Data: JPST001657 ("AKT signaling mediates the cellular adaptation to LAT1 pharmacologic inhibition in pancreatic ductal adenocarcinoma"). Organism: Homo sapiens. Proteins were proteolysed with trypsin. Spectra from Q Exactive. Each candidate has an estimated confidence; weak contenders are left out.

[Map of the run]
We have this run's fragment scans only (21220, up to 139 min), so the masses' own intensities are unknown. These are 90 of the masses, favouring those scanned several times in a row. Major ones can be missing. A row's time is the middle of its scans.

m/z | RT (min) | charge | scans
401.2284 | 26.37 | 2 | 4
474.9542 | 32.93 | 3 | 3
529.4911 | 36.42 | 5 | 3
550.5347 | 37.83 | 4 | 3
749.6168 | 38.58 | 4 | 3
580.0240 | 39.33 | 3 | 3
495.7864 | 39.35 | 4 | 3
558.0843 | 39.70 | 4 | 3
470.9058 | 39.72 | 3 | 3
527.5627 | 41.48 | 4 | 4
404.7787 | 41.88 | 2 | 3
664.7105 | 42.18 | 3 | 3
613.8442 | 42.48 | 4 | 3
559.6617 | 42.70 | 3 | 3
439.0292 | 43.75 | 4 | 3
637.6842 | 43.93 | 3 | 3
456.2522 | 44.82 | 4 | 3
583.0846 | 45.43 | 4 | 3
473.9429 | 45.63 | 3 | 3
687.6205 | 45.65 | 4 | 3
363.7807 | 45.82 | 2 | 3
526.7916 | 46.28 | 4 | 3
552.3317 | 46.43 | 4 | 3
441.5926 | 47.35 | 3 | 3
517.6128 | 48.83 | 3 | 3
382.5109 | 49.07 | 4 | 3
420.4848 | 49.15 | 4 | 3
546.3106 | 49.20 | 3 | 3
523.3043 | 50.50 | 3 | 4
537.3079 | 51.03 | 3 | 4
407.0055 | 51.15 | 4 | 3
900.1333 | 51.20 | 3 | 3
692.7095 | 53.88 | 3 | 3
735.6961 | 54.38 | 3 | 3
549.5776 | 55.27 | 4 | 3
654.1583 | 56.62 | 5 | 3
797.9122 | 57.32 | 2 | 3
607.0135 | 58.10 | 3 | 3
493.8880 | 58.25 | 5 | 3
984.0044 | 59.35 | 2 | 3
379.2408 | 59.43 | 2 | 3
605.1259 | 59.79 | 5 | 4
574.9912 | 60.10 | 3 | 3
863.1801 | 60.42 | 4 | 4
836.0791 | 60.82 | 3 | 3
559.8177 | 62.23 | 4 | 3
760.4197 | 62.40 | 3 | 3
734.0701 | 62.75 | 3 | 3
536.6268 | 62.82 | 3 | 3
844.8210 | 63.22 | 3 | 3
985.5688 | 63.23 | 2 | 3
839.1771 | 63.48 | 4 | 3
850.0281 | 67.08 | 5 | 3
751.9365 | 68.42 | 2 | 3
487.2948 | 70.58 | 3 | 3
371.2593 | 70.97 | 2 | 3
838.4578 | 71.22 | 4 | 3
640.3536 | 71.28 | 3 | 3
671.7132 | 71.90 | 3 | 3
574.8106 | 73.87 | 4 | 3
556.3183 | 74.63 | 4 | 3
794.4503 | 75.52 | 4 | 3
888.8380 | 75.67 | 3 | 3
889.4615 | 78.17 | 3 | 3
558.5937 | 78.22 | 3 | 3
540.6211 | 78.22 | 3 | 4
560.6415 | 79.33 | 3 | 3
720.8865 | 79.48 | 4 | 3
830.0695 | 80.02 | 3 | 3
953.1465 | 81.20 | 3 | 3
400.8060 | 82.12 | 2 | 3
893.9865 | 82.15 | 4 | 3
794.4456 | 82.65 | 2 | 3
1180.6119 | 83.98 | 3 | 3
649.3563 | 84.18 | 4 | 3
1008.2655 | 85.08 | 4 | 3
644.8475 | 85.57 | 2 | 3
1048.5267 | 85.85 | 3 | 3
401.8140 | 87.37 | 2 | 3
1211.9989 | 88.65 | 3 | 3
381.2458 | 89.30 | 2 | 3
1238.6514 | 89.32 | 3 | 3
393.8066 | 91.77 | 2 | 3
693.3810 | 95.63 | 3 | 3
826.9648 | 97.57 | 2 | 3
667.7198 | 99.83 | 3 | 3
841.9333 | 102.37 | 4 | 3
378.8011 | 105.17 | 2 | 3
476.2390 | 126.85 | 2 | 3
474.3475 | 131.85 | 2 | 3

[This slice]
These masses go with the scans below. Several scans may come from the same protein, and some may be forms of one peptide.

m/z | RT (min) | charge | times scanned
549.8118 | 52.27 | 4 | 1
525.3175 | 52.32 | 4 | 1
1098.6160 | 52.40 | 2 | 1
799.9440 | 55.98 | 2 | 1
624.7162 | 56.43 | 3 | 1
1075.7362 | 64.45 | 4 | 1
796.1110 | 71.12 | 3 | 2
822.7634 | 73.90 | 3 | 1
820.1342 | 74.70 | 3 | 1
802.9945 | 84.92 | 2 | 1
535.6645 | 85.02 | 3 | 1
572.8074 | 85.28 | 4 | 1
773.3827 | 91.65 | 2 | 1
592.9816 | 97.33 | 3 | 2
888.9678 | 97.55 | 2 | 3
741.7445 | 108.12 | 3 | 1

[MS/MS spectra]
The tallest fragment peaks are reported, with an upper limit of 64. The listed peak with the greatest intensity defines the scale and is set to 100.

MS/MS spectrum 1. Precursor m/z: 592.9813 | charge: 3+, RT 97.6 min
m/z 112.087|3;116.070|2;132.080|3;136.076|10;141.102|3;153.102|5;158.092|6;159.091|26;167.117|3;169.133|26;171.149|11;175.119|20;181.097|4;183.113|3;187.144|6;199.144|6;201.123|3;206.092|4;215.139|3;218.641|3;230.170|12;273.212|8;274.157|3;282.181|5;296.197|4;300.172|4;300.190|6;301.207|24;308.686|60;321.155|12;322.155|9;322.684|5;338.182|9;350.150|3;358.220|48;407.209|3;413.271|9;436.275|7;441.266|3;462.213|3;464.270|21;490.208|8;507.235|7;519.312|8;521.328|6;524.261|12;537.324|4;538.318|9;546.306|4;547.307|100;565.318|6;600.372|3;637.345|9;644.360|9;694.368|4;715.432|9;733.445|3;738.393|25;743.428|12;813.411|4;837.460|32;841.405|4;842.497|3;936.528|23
Call: (tmt)-AYT(ph)PVVVTLWYR
Posterior probability: 99%
Source protein: Cyclin-dependent kinase 11B (CDK11B, P21127)
Marked peaks:
547.31: b3-H3PO4+
837.46: y6+
159.09: imm(W)
738.39: y5+
301.21: b1+
936.53: y7+
464.27: b2+
175.12: y1+
321.16: y2-NH3+
524.26: y3+
230.17: intact tag
743.43: b5-H3PO4+
171.15: int(VV-CO)
136.08: imm(Y)
644.36: b4-H3PO4+
338.18: y2+
637.35: y4+
322.16: int(WY-CO)
273.21: a1+
436.28: a2+
507.24: y3-NH3+
300.19: int(VVT)
187.14: int(TL-CO)
199.14: int(VV)
158.09: y1-NH3+
282.18: int(VVT-H2O)
300.17: int(LW)
813.41: a5+
841.41: b5+
296.20: int(PVV)
215.14: int(TL)
842.50: b6-H3PO4+
183.11: int(VT-H2O)
350.15: int(WY)
112.09: imm(R-NH3)
201.12: int(VT)

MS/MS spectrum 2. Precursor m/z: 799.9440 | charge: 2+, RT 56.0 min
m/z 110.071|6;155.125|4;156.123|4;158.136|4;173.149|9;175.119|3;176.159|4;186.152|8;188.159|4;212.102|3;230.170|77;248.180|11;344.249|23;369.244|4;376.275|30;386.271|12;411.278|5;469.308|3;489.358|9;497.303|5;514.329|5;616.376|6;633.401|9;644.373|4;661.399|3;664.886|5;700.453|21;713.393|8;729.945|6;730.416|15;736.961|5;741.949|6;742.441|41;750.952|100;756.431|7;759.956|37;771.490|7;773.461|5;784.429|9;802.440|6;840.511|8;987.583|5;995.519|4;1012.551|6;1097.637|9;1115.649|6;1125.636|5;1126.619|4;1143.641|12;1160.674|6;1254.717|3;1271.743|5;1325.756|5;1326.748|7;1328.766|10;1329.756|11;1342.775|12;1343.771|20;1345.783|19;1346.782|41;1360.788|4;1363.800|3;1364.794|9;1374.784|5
Call: (tmt)-RQFS(ph)APNLK(tmt)
Posterior probability: 99%
Source protein: Isoform 3 of Kinesin-like protein KIF1B (KIF1B, O60333-3)
Marked peaks:
750.95: parent-H3PO4++
230.17: intact tag
376.28: y1+
700.45: y4+
730.42: b4-H3PO4+
386.27: b1+
633.40: a3+
489.36: y2+
840.51: y6-H3PO4+
771.49: y5+
1012.55: b7-H3PO4+
1115.65: y8-H3PO4+
987.58: y7-H3PO4+
497.30: b2-NH3+
514.33: b2+
1125.64: b8-H3PO4+
644.37: b3-NH3+
661.40: b3+

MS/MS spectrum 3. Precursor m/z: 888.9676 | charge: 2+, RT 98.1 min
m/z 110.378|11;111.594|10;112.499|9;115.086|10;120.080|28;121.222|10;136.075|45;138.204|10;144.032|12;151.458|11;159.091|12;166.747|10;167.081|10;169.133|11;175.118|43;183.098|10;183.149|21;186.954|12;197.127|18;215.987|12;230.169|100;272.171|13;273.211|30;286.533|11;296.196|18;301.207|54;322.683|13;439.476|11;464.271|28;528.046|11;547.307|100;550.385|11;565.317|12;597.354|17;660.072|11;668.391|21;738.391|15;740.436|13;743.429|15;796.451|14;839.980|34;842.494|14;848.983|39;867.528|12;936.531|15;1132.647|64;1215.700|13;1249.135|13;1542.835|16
The same neutral mass as scan 1, at another charge and at about the same time. Recurring here: scan 1's b1+, b2+, y1+, y5+ and y7+.
Call: (tmt)-AYT(ph)PVVVTLWYR
Posterior probability: 99%
Source protein: Cyclin-dependent kinase 11B (CDK11B, P21127)
Marked peaks:
230.17: intact tag
547.31: b3-H3PO4+
1132.65: y9+
301.21: b1+
136.08: imm(Y)
175.12: y1+
839.98: parent-H3PO4++
273.21: a1+
464.27: b2+
197.13: int(PV)
296.20: int(PVV)
738.39: y5+
743.43: b5-H3PO4+
936.53: y7+
842.49: b6-H3PO4+
159.09: imm(W)
169.13: int(PV-CO)

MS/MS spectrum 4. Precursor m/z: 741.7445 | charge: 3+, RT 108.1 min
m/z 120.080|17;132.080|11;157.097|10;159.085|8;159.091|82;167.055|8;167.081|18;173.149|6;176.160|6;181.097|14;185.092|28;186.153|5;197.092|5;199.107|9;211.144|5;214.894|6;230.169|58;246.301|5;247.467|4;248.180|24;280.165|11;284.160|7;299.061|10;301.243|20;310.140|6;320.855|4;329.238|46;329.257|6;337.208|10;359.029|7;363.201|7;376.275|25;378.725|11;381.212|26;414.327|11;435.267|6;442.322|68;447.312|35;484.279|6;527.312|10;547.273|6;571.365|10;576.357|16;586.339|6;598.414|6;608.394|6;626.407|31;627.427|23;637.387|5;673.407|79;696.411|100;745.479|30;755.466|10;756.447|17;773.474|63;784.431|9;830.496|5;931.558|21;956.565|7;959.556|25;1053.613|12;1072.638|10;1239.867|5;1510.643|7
Call: (tmt)-VLPSFWIPSLT(ph)PEAK(tmt)
Posterior probability: 99%
Source protein: Nitric oxide synthase-interacting protein (NOSIP, Q9Y314)
Marked peaks:
159.09: imm(W)
673.41: y4+
442.32: b2+
773.47: b5+
230.17: intact tag
329.24: b1+
447.31: y2+
626.41: b4+
745.48: a5+
185.09: int(PS)
959.56: b6+
376.28: y1+
931.56: a6+
301.24: a1+
167.08: int(PS-H2O)
756.45: y5-H3PO4+
120.08: imm(F)
576.36: y3+
1053.61: y8-H3PO4+
378.73: y5-H3PO4++
280.17: y3-NH3++
414.33: a2+
1072.64: b7+
527.31: y8-H3PO4++
157.10: int(PS-CO)
755.47: b5-H2O+
337.21: y4++
956.57: y7-H3PO4+
435.27: y6-H3PO4++
608.39: b4-H2O+
598.41: a4+
211.14: int(LP)

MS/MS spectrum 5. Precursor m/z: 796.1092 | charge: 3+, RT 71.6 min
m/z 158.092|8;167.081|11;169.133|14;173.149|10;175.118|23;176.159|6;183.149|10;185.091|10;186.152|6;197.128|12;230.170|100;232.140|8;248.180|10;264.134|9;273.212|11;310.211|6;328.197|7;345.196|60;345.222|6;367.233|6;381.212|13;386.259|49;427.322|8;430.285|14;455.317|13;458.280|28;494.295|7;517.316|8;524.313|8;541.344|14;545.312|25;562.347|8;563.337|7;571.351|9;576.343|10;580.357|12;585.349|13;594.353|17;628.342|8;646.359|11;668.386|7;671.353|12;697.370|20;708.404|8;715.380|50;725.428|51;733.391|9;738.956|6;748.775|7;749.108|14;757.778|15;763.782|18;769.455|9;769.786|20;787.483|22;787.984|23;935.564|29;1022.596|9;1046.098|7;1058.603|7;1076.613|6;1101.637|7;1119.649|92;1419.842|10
Call: (tmt)-DLSTS(ph)PK(tmt)PSPIPSPVLGR
Posterior probability: 98%
Source protein: EH domain-binding protein 1 (EHBP1, Q8NDI1)
Marked peaks:
230.17: intact tag
1119.65: y11+
345.20: b1+
725.43: y7+
715.38: b5-H3PO4+
935.56: y9+
458.28: b2+
545.31: b3+
787.98: y13++ M+1
175.12: y1+
787.48: y13++
541.34: y5+
169.13: int(PV-CO)
430.29: a2+
455.32: int(PK(tmt))
381.21: int(PSPV)
585.35: b7-H3PO4++
197.13: int(PV)
167.08: int(PS-H2O)
646.36: b4+
185.09: int(PS)
1022.60: y10+
628.34: b4-H2O+
708.40: y7-NH3+
427.32: int(PK(tmt)-CO)
232.14: y2+
517.32: a3+
158.09: y1-NH3+
524.31: y5-NH3+
1101.64: y11-H2O+
328.20: y3-NH3+
494.30: int(PSPVL)
738.96: y12++
345.22: y3+
310.21: int(PVL)
367.23: int(PVLG)

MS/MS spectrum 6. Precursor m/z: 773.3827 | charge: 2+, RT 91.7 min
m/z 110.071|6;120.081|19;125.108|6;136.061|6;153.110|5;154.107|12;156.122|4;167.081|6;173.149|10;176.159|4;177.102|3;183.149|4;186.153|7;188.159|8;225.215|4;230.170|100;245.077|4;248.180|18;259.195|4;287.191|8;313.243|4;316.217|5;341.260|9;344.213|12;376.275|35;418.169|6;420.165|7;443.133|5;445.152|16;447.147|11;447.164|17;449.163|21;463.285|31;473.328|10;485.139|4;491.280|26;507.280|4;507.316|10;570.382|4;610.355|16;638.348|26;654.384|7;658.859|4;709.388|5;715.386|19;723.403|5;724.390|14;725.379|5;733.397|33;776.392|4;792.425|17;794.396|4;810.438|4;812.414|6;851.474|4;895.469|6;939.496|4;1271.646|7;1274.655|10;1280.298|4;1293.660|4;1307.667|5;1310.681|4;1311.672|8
Call: (tmt)-GGFFSS(ph)FMK(tmt)
Posterior probability: 99%
Source protein: Tyrosine-protein kinase ABL2 (ABL2, P42684)
Marked peaks:
230.17: intact tag
376.28: y1+
463.29: a3+
638.35: b4+
491.28: b3+
120.08: imm(F)
610.36: a4+
724.39: parent-H3PO4++
344.21: b2+
507.32: y2+
287.19: b1+
654.38: y3+
723.40: y4-H3PO4+
725.38: b5+
316.22: a2+
794.40: b6-H3PO4+
259.20: a1+
810.44: y5-H3PO4+

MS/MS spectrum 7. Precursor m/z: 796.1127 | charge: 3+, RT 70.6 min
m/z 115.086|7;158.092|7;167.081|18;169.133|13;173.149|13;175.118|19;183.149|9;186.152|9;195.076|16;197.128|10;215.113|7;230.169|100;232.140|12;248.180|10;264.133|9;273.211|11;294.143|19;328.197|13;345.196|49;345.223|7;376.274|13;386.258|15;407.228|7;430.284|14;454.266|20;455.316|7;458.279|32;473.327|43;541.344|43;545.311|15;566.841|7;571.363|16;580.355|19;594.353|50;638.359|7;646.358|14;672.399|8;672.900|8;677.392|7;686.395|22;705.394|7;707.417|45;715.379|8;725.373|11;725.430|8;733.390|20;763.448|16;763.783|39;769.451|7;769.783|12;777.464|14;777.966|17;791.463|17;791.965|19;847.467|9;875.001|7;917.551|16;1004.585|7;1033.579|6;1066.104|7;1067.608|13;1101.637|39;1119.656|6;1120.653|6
Same precursor as scan 5. A modification may sit on another residue here, which would move the fragments between the two sites. Recurring here: that scan's b1+, b2+, b3+, b4+, y1+, y2+, y3+ and y5+.
Call: (tmt)-DLSTSPK(tmt)PSPIPS(ph)PVLGR
Posterior probability: 99%
Source protein: EH domain-binding protein 1 (EHBP1, Q8NDI1)
Marked peaks:
230.17: intact tag
594.35: b7++
345.20: b1+
707.42: y7-H3PO4+
541.34: y5+
1101.64: y11-H3PO4+
763.78: parent-H3PO4+++ M+1
458.28: b2+
686.40: b9++
733.39: b5+
791.97: b11++ M+1
175.12: y1+
791.46: b11++
917.55: y9-H3PO4+
763.45: parent-H3PO4+++
545.31: b3+
430.28: a2+
646.36: b4+
328.20: y3-NH3+
169.13: int(PV-CO)
232.14: y2+
197.13: int(PV)
715.38: b5-H2O+
455.32: int(PK(tmt))
215.11: y2-NH3+
158.09: y1-NH3+
705.39: a5+
677.39: b9-H2O++
1004.59: y10-H3PO4+
345.22: y3+

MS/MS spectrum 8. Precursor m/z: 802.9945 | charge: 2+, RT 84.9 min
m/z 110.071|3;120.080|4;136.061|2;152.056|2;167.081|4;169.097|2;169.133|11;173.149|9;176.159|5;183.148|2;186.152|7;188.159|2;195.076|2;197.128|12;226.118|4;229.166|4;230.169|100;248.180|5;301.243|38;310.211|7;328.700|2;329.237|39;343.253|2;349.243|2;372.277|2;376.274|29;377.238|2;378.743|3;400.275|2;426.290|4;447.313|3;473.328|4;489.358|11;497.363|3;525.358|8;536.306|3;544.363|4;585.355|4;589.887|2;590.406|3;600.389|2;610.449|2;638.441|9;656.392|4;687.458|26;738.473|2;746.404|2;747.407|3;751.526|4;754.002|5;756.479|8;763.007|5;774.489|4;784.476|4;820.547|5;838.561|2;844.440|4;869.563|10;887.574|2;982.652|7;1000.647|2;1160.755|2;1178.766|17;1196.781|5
Call: (tmt)-VPVLIS(ph)PTLK(tmt)
Posterior probability: 99%
Source protein: Tyrosine-protein kinase ABL2 (ABL2, P42684)
Marked peaks:
230.17: intact tag
329.24: b1+
301.24: a1+
376.27: y1+
687.46: y4+
1178.77: y9-H3PO4+
197.13: int(PV)
489.36: y2+
169.13: int(PV-CO)
869.56: y6-H3PO4+
638.44: b4+
756.48: y5-H3PO4+
525.36: b3+
982.65: y7-H3PO4+
310.21: int(PVL)
754.00: parent-H3PO4++
820.55: b6-H3PO4+
426.29: b2+
751.53: b5+
497.36: a3+
378.74: y5-H3PO4++
590.41: y3+
610.45: a4+
589.89: y9-H3PO4++

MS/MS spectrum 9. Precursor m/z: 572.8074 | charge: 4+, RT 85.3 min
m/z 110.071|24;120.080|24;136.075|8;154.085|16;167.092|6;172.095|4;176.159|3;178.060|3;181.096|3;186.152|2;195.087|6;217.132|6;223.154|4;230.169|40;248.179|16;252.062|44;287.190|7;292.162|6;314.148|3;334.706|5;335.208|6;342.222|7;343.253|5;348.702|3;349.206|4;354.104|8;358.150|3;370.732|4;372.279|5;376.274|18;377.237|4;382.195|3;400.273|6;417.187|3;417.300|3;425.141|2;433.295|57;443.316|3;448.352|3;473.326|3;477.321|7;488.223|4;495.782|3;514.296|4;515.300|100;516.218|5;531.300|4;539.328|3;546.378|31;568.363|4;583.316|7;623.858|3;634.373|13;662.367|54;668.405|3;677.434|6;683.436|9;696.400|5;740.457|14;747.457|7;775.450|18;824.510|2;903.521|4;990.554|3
Call: unknown

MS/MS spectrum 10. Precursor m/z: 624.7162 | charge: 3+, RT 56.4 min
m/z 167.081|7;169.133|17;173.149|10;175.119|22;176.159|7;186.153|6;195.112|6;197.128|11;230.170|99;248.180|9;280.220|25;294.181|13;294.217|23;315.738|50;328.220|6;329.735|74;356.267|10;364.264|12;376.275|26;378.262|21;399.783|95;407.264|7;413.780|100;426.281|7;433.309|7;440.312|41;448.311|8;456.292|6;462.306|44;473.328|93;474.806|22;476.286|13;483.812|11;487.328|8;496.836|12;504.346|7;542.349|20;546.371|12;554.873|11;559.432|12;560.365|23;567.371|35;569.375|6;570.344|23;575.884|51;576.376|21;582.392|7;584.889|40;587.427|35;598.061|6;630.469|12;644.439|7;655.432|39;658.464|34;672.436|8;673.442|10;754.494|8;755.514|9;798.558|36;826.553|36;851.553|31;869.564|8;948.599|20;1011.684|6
Call: (tmt)-K(tmt)APAPPVLS(ph)PK(tmt)
Posterior probability: 99%
Source protein: EH domain-binding protein 1 (EHBP1, Q8NDI1)
Marked peaks:
413.78: b4++
230.17: intact tag
473.33: y2+
329.74: b2++
462.31: b5++
655.43: y4-H3PO4+
798.56: a4+
826.55: b4+
587.43: b1+
658.46: b2+
851.55: y6-H3PO4+
376.28: y1+
560.37: b7++
294.22: b1++
474.81: y7-H3PO4++
378.26: b3++
542.35: y3-H3PO4+
948.60: y7-H3PO4+
169.13: int(PV-CO)
294.18: int(PPV)
559.43: a1+
630.47: a2+
197.13: int(PV)
755.51: b3+
754.49: y5-H3PO4+
426.28: y6-H3PO4++
407.26: int(PPVL)
195.11: int(PP)
328.22: y4-H3PO4++

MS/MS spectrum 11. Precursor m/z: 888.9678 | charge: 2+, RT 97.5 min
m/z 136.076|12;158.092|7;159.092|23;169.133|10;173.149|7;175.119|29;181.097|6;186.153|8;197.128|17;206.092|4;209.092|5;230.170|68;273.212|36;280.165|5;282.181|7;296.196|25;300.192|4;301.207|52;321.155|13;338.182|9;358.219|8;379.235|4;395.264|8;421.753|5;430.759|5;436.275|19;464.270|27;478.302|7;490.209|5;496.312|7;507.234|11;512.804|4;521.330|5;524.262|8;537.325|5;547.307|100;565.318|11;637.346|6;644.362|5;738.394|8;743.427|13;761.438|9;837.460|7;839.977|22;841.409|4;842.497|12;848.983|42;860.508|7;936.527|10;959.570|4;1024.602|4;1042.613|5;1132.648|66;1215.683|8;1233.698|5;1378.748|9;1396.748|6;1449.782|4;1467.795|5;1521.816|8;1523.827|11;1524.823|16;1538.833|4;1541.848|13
The same precursor as scan 3. Recurring here: that scan's b1+, b2+, y1+, y5+, y7+ and y9+.
Call: (tmt)-AYT(ph)PVVVTLWYR
Posterior probability: 99%
Source protein: Cyclin-dependent kinase 11B (CDK11B, P21127)
Marked peaks:
547.31: b3-H3PO4+
230.17: intact tag
1132.65: y9+
301.21: b1+
273.21: a1+
175.12: y1+
464.27: b2+
296.20: int(PVV)
159.09: imm(W)
839.98: parent-H3PO4++
436.28: a2+
197.13: int(PV)
321.16: y2-NH3+
743.43: b5-H3PO4+
842.50: b6-H3PO4+
136.08: imm(Y)
507.23: y3-NH3+
936.53: y7+
169.13: int(PV-CO)
1378.75: y11-H3PO4+
338.18: y2+
395.26: int(PVVV)
738.39: y5+
524.26: y3+
1215.68: y10-H3PO4+
158.09: y1-NH3+
282.18: int(VVT-H2O)
837.46: y6+
496.31: int(PVVVT)
637.35: y4+
644.36: b4-H3PO4+
1042.61: b8-H3PO4+
841.41: b5+
300.19: int(VVT)

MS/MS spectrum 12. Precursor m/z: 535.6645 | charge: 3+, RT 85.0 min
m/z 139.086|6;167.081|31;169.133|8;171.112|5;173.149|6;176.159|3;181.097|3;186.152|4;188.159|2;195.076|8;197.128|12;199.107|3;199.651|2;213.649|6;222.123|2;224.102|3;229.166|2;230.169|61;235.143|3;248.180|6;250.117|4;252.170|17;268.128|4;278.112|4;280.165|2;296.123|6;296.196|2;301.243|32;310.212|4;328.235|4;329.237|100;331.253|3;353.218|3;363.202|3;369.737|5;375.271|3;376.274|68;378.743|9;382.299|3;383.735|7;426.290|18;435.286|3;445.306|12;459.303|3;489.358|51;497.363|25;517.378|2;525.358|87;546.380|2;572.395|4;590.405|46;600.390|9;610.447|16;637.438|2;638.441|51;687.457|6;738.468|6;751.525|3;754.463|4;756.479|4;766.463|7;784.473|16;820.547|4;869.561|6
The same neutral mass as scan 8, at another charge and at about the same time. Shared peaks include scan 8's b2+, b3+, b4+, b5+, y1+, y2+, y3+ and y4+.
Call: (tmt)-VPVLIS(ph)PTLK(tmt)
Posterior probability: 99%
Source protein: Tyrosine-protein kinase ABL2 (ABL2, P42684)
Marked peaks:
329.24: b1+
525.36: b3+
376.27: y1+
230.17: intact tag
638.44: b4+
489.36: y2+
590.41: y3+
301.24: a1+
497.36: a3+
426.29: b2+
610.45: a4+
197.13: int(PV)
378.74: y5-H3PO4++
169.13: int(PV-CO)
687.46: y4+
869.56: y6-H3PO4+
171.11: int(PT-CO)
756.48: y5-H3PO4+
820.55: b6-H3PO4+
310.21: int(PVL)
572.40: y3-H2O+
435.29: y6-H3PO4++
751.53: b5+
199.11: int(PT)
181.10: int(PT-H2O)

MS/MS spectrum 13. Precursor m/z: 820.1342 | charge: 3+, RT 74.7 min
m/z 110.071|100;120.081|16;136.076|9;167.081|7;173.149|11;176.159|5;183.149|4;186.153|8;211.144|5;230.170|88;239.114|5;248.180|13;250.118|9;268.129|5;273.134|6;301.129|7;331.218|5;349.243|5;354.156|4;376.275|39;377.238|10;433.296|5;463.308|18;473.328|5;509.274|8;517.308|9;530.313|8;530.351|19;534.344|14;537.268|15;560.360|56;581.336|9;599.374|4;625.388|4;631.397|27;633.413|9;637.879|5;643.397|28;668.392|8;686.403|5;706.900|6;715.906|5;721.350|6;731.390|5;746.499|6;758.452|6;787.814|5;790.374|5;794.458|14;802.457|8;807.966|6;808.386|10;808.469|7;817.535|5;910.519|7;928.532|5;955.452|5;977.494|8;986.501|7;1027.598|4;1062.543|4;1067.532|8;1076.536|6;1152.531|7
Call: (tmt)-GGVRPVTHQLSS(ph)LALVASK(tmt)
Posterior probability: 55%
Alternative assignments: (tmt)-GGVRPVTHQLS(ph)SLALVASK(tmt) [40%]
Same sequence; the site is what is uncertain.
Source protein: GEM-interacting protein (GMIP, Q9P107)
Marked peaks (best match):
110.07: imm(H)
230.17: intact tag
376.28: y1+
463.31: y2+
534.34: y3+
517.31: b8++
633.41: y4+
581.34: b9++
808.47: b14-H3PO4++ M+1
746.50: y5+
807.97: b14-H3PO4++
637.88: b10++
715.91: b12-H3PO4++
817.54: y6+

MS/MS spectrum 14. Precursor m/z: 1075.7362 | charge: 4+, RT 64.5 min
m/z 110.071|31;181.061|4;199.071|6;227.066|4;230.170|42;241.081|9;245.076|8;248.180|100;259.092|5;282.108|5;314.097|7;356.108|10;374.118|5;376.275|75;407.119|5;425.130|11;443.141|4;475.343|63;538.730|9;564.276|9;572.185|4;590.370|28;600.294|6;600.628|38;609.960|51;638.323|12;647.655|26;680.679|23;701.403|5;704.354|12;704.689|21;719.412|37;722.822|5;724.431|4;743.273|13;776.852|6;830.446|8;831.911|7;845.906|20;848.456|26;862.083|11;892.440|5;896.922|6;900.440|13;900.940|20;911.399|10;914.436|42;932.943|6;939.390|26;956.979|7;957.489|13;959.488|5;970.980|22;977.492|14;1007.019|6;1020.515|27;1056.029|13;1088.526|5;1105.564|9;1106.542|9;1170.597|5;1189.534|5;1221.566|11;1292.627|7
Call: no reliable match

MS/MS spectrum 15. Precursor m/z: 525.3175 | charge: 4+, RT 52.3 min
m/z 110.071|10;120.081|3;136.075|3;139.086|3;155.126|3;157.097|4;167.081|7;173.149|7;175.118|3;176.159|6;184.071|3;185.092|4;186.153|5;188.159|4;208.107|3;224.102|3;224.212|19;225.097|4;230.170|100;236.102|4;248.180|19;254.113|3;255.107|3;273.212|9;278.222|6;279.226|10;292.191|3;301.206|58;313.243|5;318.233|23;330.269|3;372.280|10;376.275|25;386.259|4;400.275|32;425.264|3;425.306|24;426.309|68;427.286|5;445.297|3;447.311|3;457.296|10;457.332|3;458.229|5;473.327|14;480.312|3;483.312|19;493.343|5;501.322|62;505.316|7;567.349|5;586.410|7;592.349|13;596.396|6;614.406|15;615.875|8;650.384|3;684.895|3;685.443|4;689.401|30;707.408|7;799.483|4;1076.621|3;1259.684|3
Call: (tmt)-AVTIANS(-h2o)PSK(tmt)PSEK(tmt)
Posterior probability: 90%
Source protein: Serum response factor-binding protein 1 (SRFBP1, Q8NEF9)
Marked peaks:
230.17: intact tag
501.32: b3+
301.21: b1+
400.28: b2+
689.40: y4+
376.28: y1+
483.31: b3-H2O+
614.41: b4+
473.33: a3+
592.35: y3+
372.28: a2+
273.21: a1+
615.88: y7++
167.08: int(S(-h2o)P)
586.41: a4+
505.32: y2+
707.41: y9++
596.40: b4-H2O+
427.29: int(SK(tmt)-H2O)
567.35: y6++
799.48: b6+
157.10: int(PS-CO)
236.10: int(S(-h2o)PS-H2O)
685.44: b5+
185.09: int(PS)
255.11: int(ANS(-h2o))
139.09: int(S(-h2o)P-CO)
650.38: y8++
254.11: int(S(-h2o)PS)
184.07: int(NS(-h2o))
445.30: int(SK(tmt))

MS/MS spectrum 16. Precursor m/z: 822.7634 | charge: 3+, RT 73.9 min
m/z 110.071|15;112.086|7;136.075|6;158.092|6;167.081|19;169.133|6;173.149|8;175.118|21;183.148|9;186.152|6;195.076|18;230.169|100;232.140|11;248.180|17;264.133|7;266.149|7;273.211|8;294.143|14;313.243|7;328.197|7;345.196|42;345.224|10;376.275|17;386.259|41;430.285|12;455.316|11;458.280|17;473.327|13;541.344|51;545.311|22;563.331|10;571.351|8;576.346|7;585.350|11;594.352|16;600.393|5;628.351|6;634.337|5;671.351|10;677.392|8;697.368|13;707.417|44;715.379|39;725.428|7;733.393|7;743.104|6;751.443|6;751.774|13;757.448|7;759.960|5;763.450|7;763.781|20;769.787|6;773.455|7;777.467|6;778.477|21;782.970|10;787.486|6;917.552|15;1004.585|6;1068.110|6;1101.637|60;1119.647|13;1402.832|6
Relative to scan 7, this peptide measures about 79.95 Da heavier. The peaks in common include that scan's b1+, b2+, b3+, y1+, y2+, y3+ and y5+. Moved by the same mass, divided by the ion's charge: that scan's b7++ to 634.34.
Call: (tmt)-DLSTS(ph)PK(tmt)PSPIPS(ph)PVLGR
Posterior probability: 85%
Alternative assignments: (tmt)-DLST(ph)SPK(tmt)PSPIPS(ph)PVLGR [15%]
Same sequence; the site is what is uncertain.
Source protein: EH domain-binding protein 1 (EHBP1, Q8NDI1)
Marked peaks (best match):
230.17: intact tag
1101.64: y11-H3PO4+
541.34: y5+
707.42: y7-H3PO4+
345.20: b1+
715.38: b5-H3PO4+
545.31: b3+
778.48: y13-H3PO4++
175.12: y1+
458.28: b2+
917.55: y9-H3PO4+
430.29: a2+
585.35: b7-H3PO4++
455.32: int(PK(tmt))
232.14: y2+
345.22: y3+
677.39: b9-H3PO4++
112.09: imm(R-NH3)
328.20: y3-NH3+
158.09: y1-NH3+
1004.59: y10-H3PO4+
628.35: b4-H2O+
634.34: b7++

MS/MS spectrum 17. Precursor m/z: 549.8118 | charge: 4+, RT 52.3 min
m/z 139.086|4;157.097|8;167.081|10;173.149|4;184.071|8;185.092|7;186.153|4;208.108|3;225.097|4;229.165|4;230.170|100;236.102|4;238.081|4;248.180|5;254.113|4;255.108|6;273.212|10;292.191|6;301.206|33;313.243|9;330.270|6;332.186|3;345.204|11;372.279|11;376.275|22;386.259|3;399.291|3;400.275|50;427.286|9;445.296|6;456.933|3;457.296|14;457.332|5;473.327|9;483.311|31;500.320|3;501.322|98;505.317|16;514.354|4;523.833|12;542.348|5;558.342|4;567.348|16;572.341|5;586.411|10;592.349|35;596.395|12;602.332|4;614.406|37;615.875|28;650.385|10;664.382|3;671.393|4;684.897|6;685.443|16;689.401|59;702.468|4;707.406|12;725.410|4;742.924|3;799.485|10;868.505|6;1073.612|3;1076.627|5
Relative to scan 15, the neutral mass is about 97.98 Da heavier. Recurring here: scan 15's b5+, b6+, y1+, y2+, y3+, y4+, y6++ and y7++.
Call: (tmt)-AVTIANS(ph)PSK(tmt)PSEK(tmt)
Posterior probability: 98%
Source protein: Serum response factor-binding protein 1 (SRFBP1, Q8NEF9)
Marked peaks:
230.17: intact tag
501.32: b3+
689.40: y4+
400.28: b2+
614.41: b4+
592.35: y3+
301.21: b1+
483.31: b3-H2O+
615.88: y7++
376.28: y1+
685.44: b5+
505.32: y2+
567.35: y6++
596.40: b4-H2O+
523.83: y5++
707.41: y9-H3PO4++
345.20: y4++
372.28: a2+
273.21: a1+
650.39: y8-H3PO4++
586.41: a4+
167.08: int(PS-H2O)
799.49: b6+
427.29: int(SK(tmt)-H2O)
473.33: a3+
157.10: int(PS-CO)
185.09: int(PS)
868.51: b7-H3PO4+
445.30: int(SK(tmt))
542.35: int(PSK(tmt))
558.34: y6-H2O++
671.39: y4-H2O+
742.92: y10-H3PO4++

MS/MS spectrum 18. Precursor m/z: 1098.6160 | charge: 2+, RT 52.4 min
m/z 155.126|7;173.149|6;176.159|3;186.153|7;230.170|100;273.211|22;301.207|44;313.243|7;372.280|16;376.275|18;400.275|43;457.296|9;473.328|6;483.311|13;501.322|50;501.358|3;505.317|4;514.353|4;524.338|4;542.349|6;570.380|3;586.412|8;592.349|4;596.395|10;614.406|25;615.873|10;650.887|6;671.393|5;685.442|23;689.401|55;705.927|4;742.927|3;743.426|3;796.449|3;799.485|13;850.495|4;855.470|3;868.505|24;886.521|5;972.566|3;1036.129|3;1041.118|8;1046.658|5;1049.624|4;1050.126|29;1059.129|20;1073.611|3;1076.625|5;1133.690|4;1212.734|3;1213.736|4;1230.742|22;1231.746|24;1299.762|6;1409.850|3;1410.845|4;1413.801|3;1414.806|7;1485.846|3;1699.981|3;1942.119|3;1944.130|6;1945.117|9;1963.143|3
The same neutral mass as scan 17, at another charge and at about the same time. The peaks in common include that scan's b4+, b5+, b6+, y1+, y2+, y3+, y4+ and y7++.
Call: (tmt)-AVTIANS(ph)PSK(tmt)PSEK(tmt)
Posterior probability: 99%
Source protein: Serum response factor-binding protein 1 (SRFBP1, Q8NEF9)
Marked peaks:
230.17: intact tag
689.40: y4+
501.32: b3+
301.21: b1+
400.28: b2+
614.41: b4+
868.51: b7-H3PO4+
1231.75: y7+ M+1
685.44: b5+
1230.74: y7+
273.21: a1+
376.28: y1+
372.28: a2+
483.31: b3-H2O+
799.49: b6+
596.40: b4-H2O+
615.87: y7++
586.41: a4+
473.33: a3+
542.35: int(PSK(tmt))
1299.76: y8-H3PO4+
1046.66: y5+
671.39: y4-H2O+
505.32: y2+
1049.62: parent-H3PO4++
592.35: y3+
1410.85: b10-H3PO4+ M+1
1213.74: y7-H2O+ M+1
1133.69: y6+
524.34: int(PSK(tmt)-H2O)
855.47: int(PSK(tmt)PSE)
1413.80: y9-H3PO4+
1212.73: y7-H2O+
743.43: y10-H3PO4++ M+1
742.93: y10-H3PO4++
1409.85: b10-H3PO4+

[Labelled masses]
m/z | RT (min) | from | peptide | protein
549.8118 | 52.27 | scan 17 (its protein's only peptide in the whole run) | (tmt)-AVTIANS(ph)PSK(tmt)PSEK(tmt) | SRFBP1 (rests on one peptide)
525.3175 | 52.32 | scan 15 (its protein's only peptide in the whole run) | (tmt)-AVTIANS(-h2o)PSK(tmt)PSEK(tmt) | SRFBP1 (rests on one peptide)
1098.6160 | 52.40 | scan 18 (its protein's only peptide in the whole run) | (tmt)-AVTIANS(ph)PSK(tmt)PSEK(tmt) | SRFBP1 (rests on one peptide)
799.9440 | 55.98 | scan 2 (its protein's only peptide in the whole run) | (tmt)-RQFS(ph)APNLK(tmt) | KIF1B (rests on one peptide)
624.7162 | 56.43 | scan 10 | (tmt)-K(tmt)APAPPVLS(ph)PK(tmt) | EHBP1
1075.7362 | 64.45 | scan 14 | unassigned | -
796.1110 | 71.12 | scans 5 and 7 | (tmt)-DLSTSPK(tmt)PSPIPS(ph)PVLGR | EHBP1
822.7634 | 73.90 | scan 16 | (tmt)-DLSTS(ph)PK(tmt)PSPIPS(ph)PVLGR (site uncertain) | EHBP1
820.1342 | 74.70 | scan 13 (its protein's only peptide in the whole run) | (tmt)-GGVRPVTHQLSS(ph)LALVASK(tmt) (site uncertain) | GMIP (rests on one peptide)
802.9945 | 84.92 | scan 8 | (tmt)-VPVLIS(ph)PTLK(tmt) | ABL2
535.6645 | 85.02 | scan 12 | (tmt)-VPVLIS(ph)PTLK(tmt) | ABL2
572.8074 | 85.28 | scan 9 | unassigned | -
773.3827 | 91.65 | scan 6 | (tmt)-GGFFSS(ph)FMK(tmt) | ABL2
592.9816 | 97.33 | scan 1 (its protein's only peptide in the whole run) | (tmt)-AYT(ph)PVVVTLWYR | CDK11B (rests on one peptide)
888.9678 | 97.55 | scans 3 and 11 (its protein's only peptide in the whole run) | (tmt)-AYT(ph)PVVVTLWYR | CDK11B (rests on one peptide)
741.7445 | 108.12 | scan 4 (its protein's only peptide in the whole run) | (tmt)-VLPSFWIPSLT(ph)PEAK(tmt) | NOSIP (rests on one peptide)

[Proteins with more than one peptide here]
- Scans 5, 7, 10 and 16: 2 peptides of EH domain-binding protein 1 (EHBP1, Q8NDI1). These scans cover residues 400-410 and 424-441 of its 1231 residues.
- Scans 6, 8 and 12: 2 peptides of Tyrosine-protein kinase ABL2 (ABL2, P42684). These scans cover residues 650-658 and 931-940 of its 1182 residues.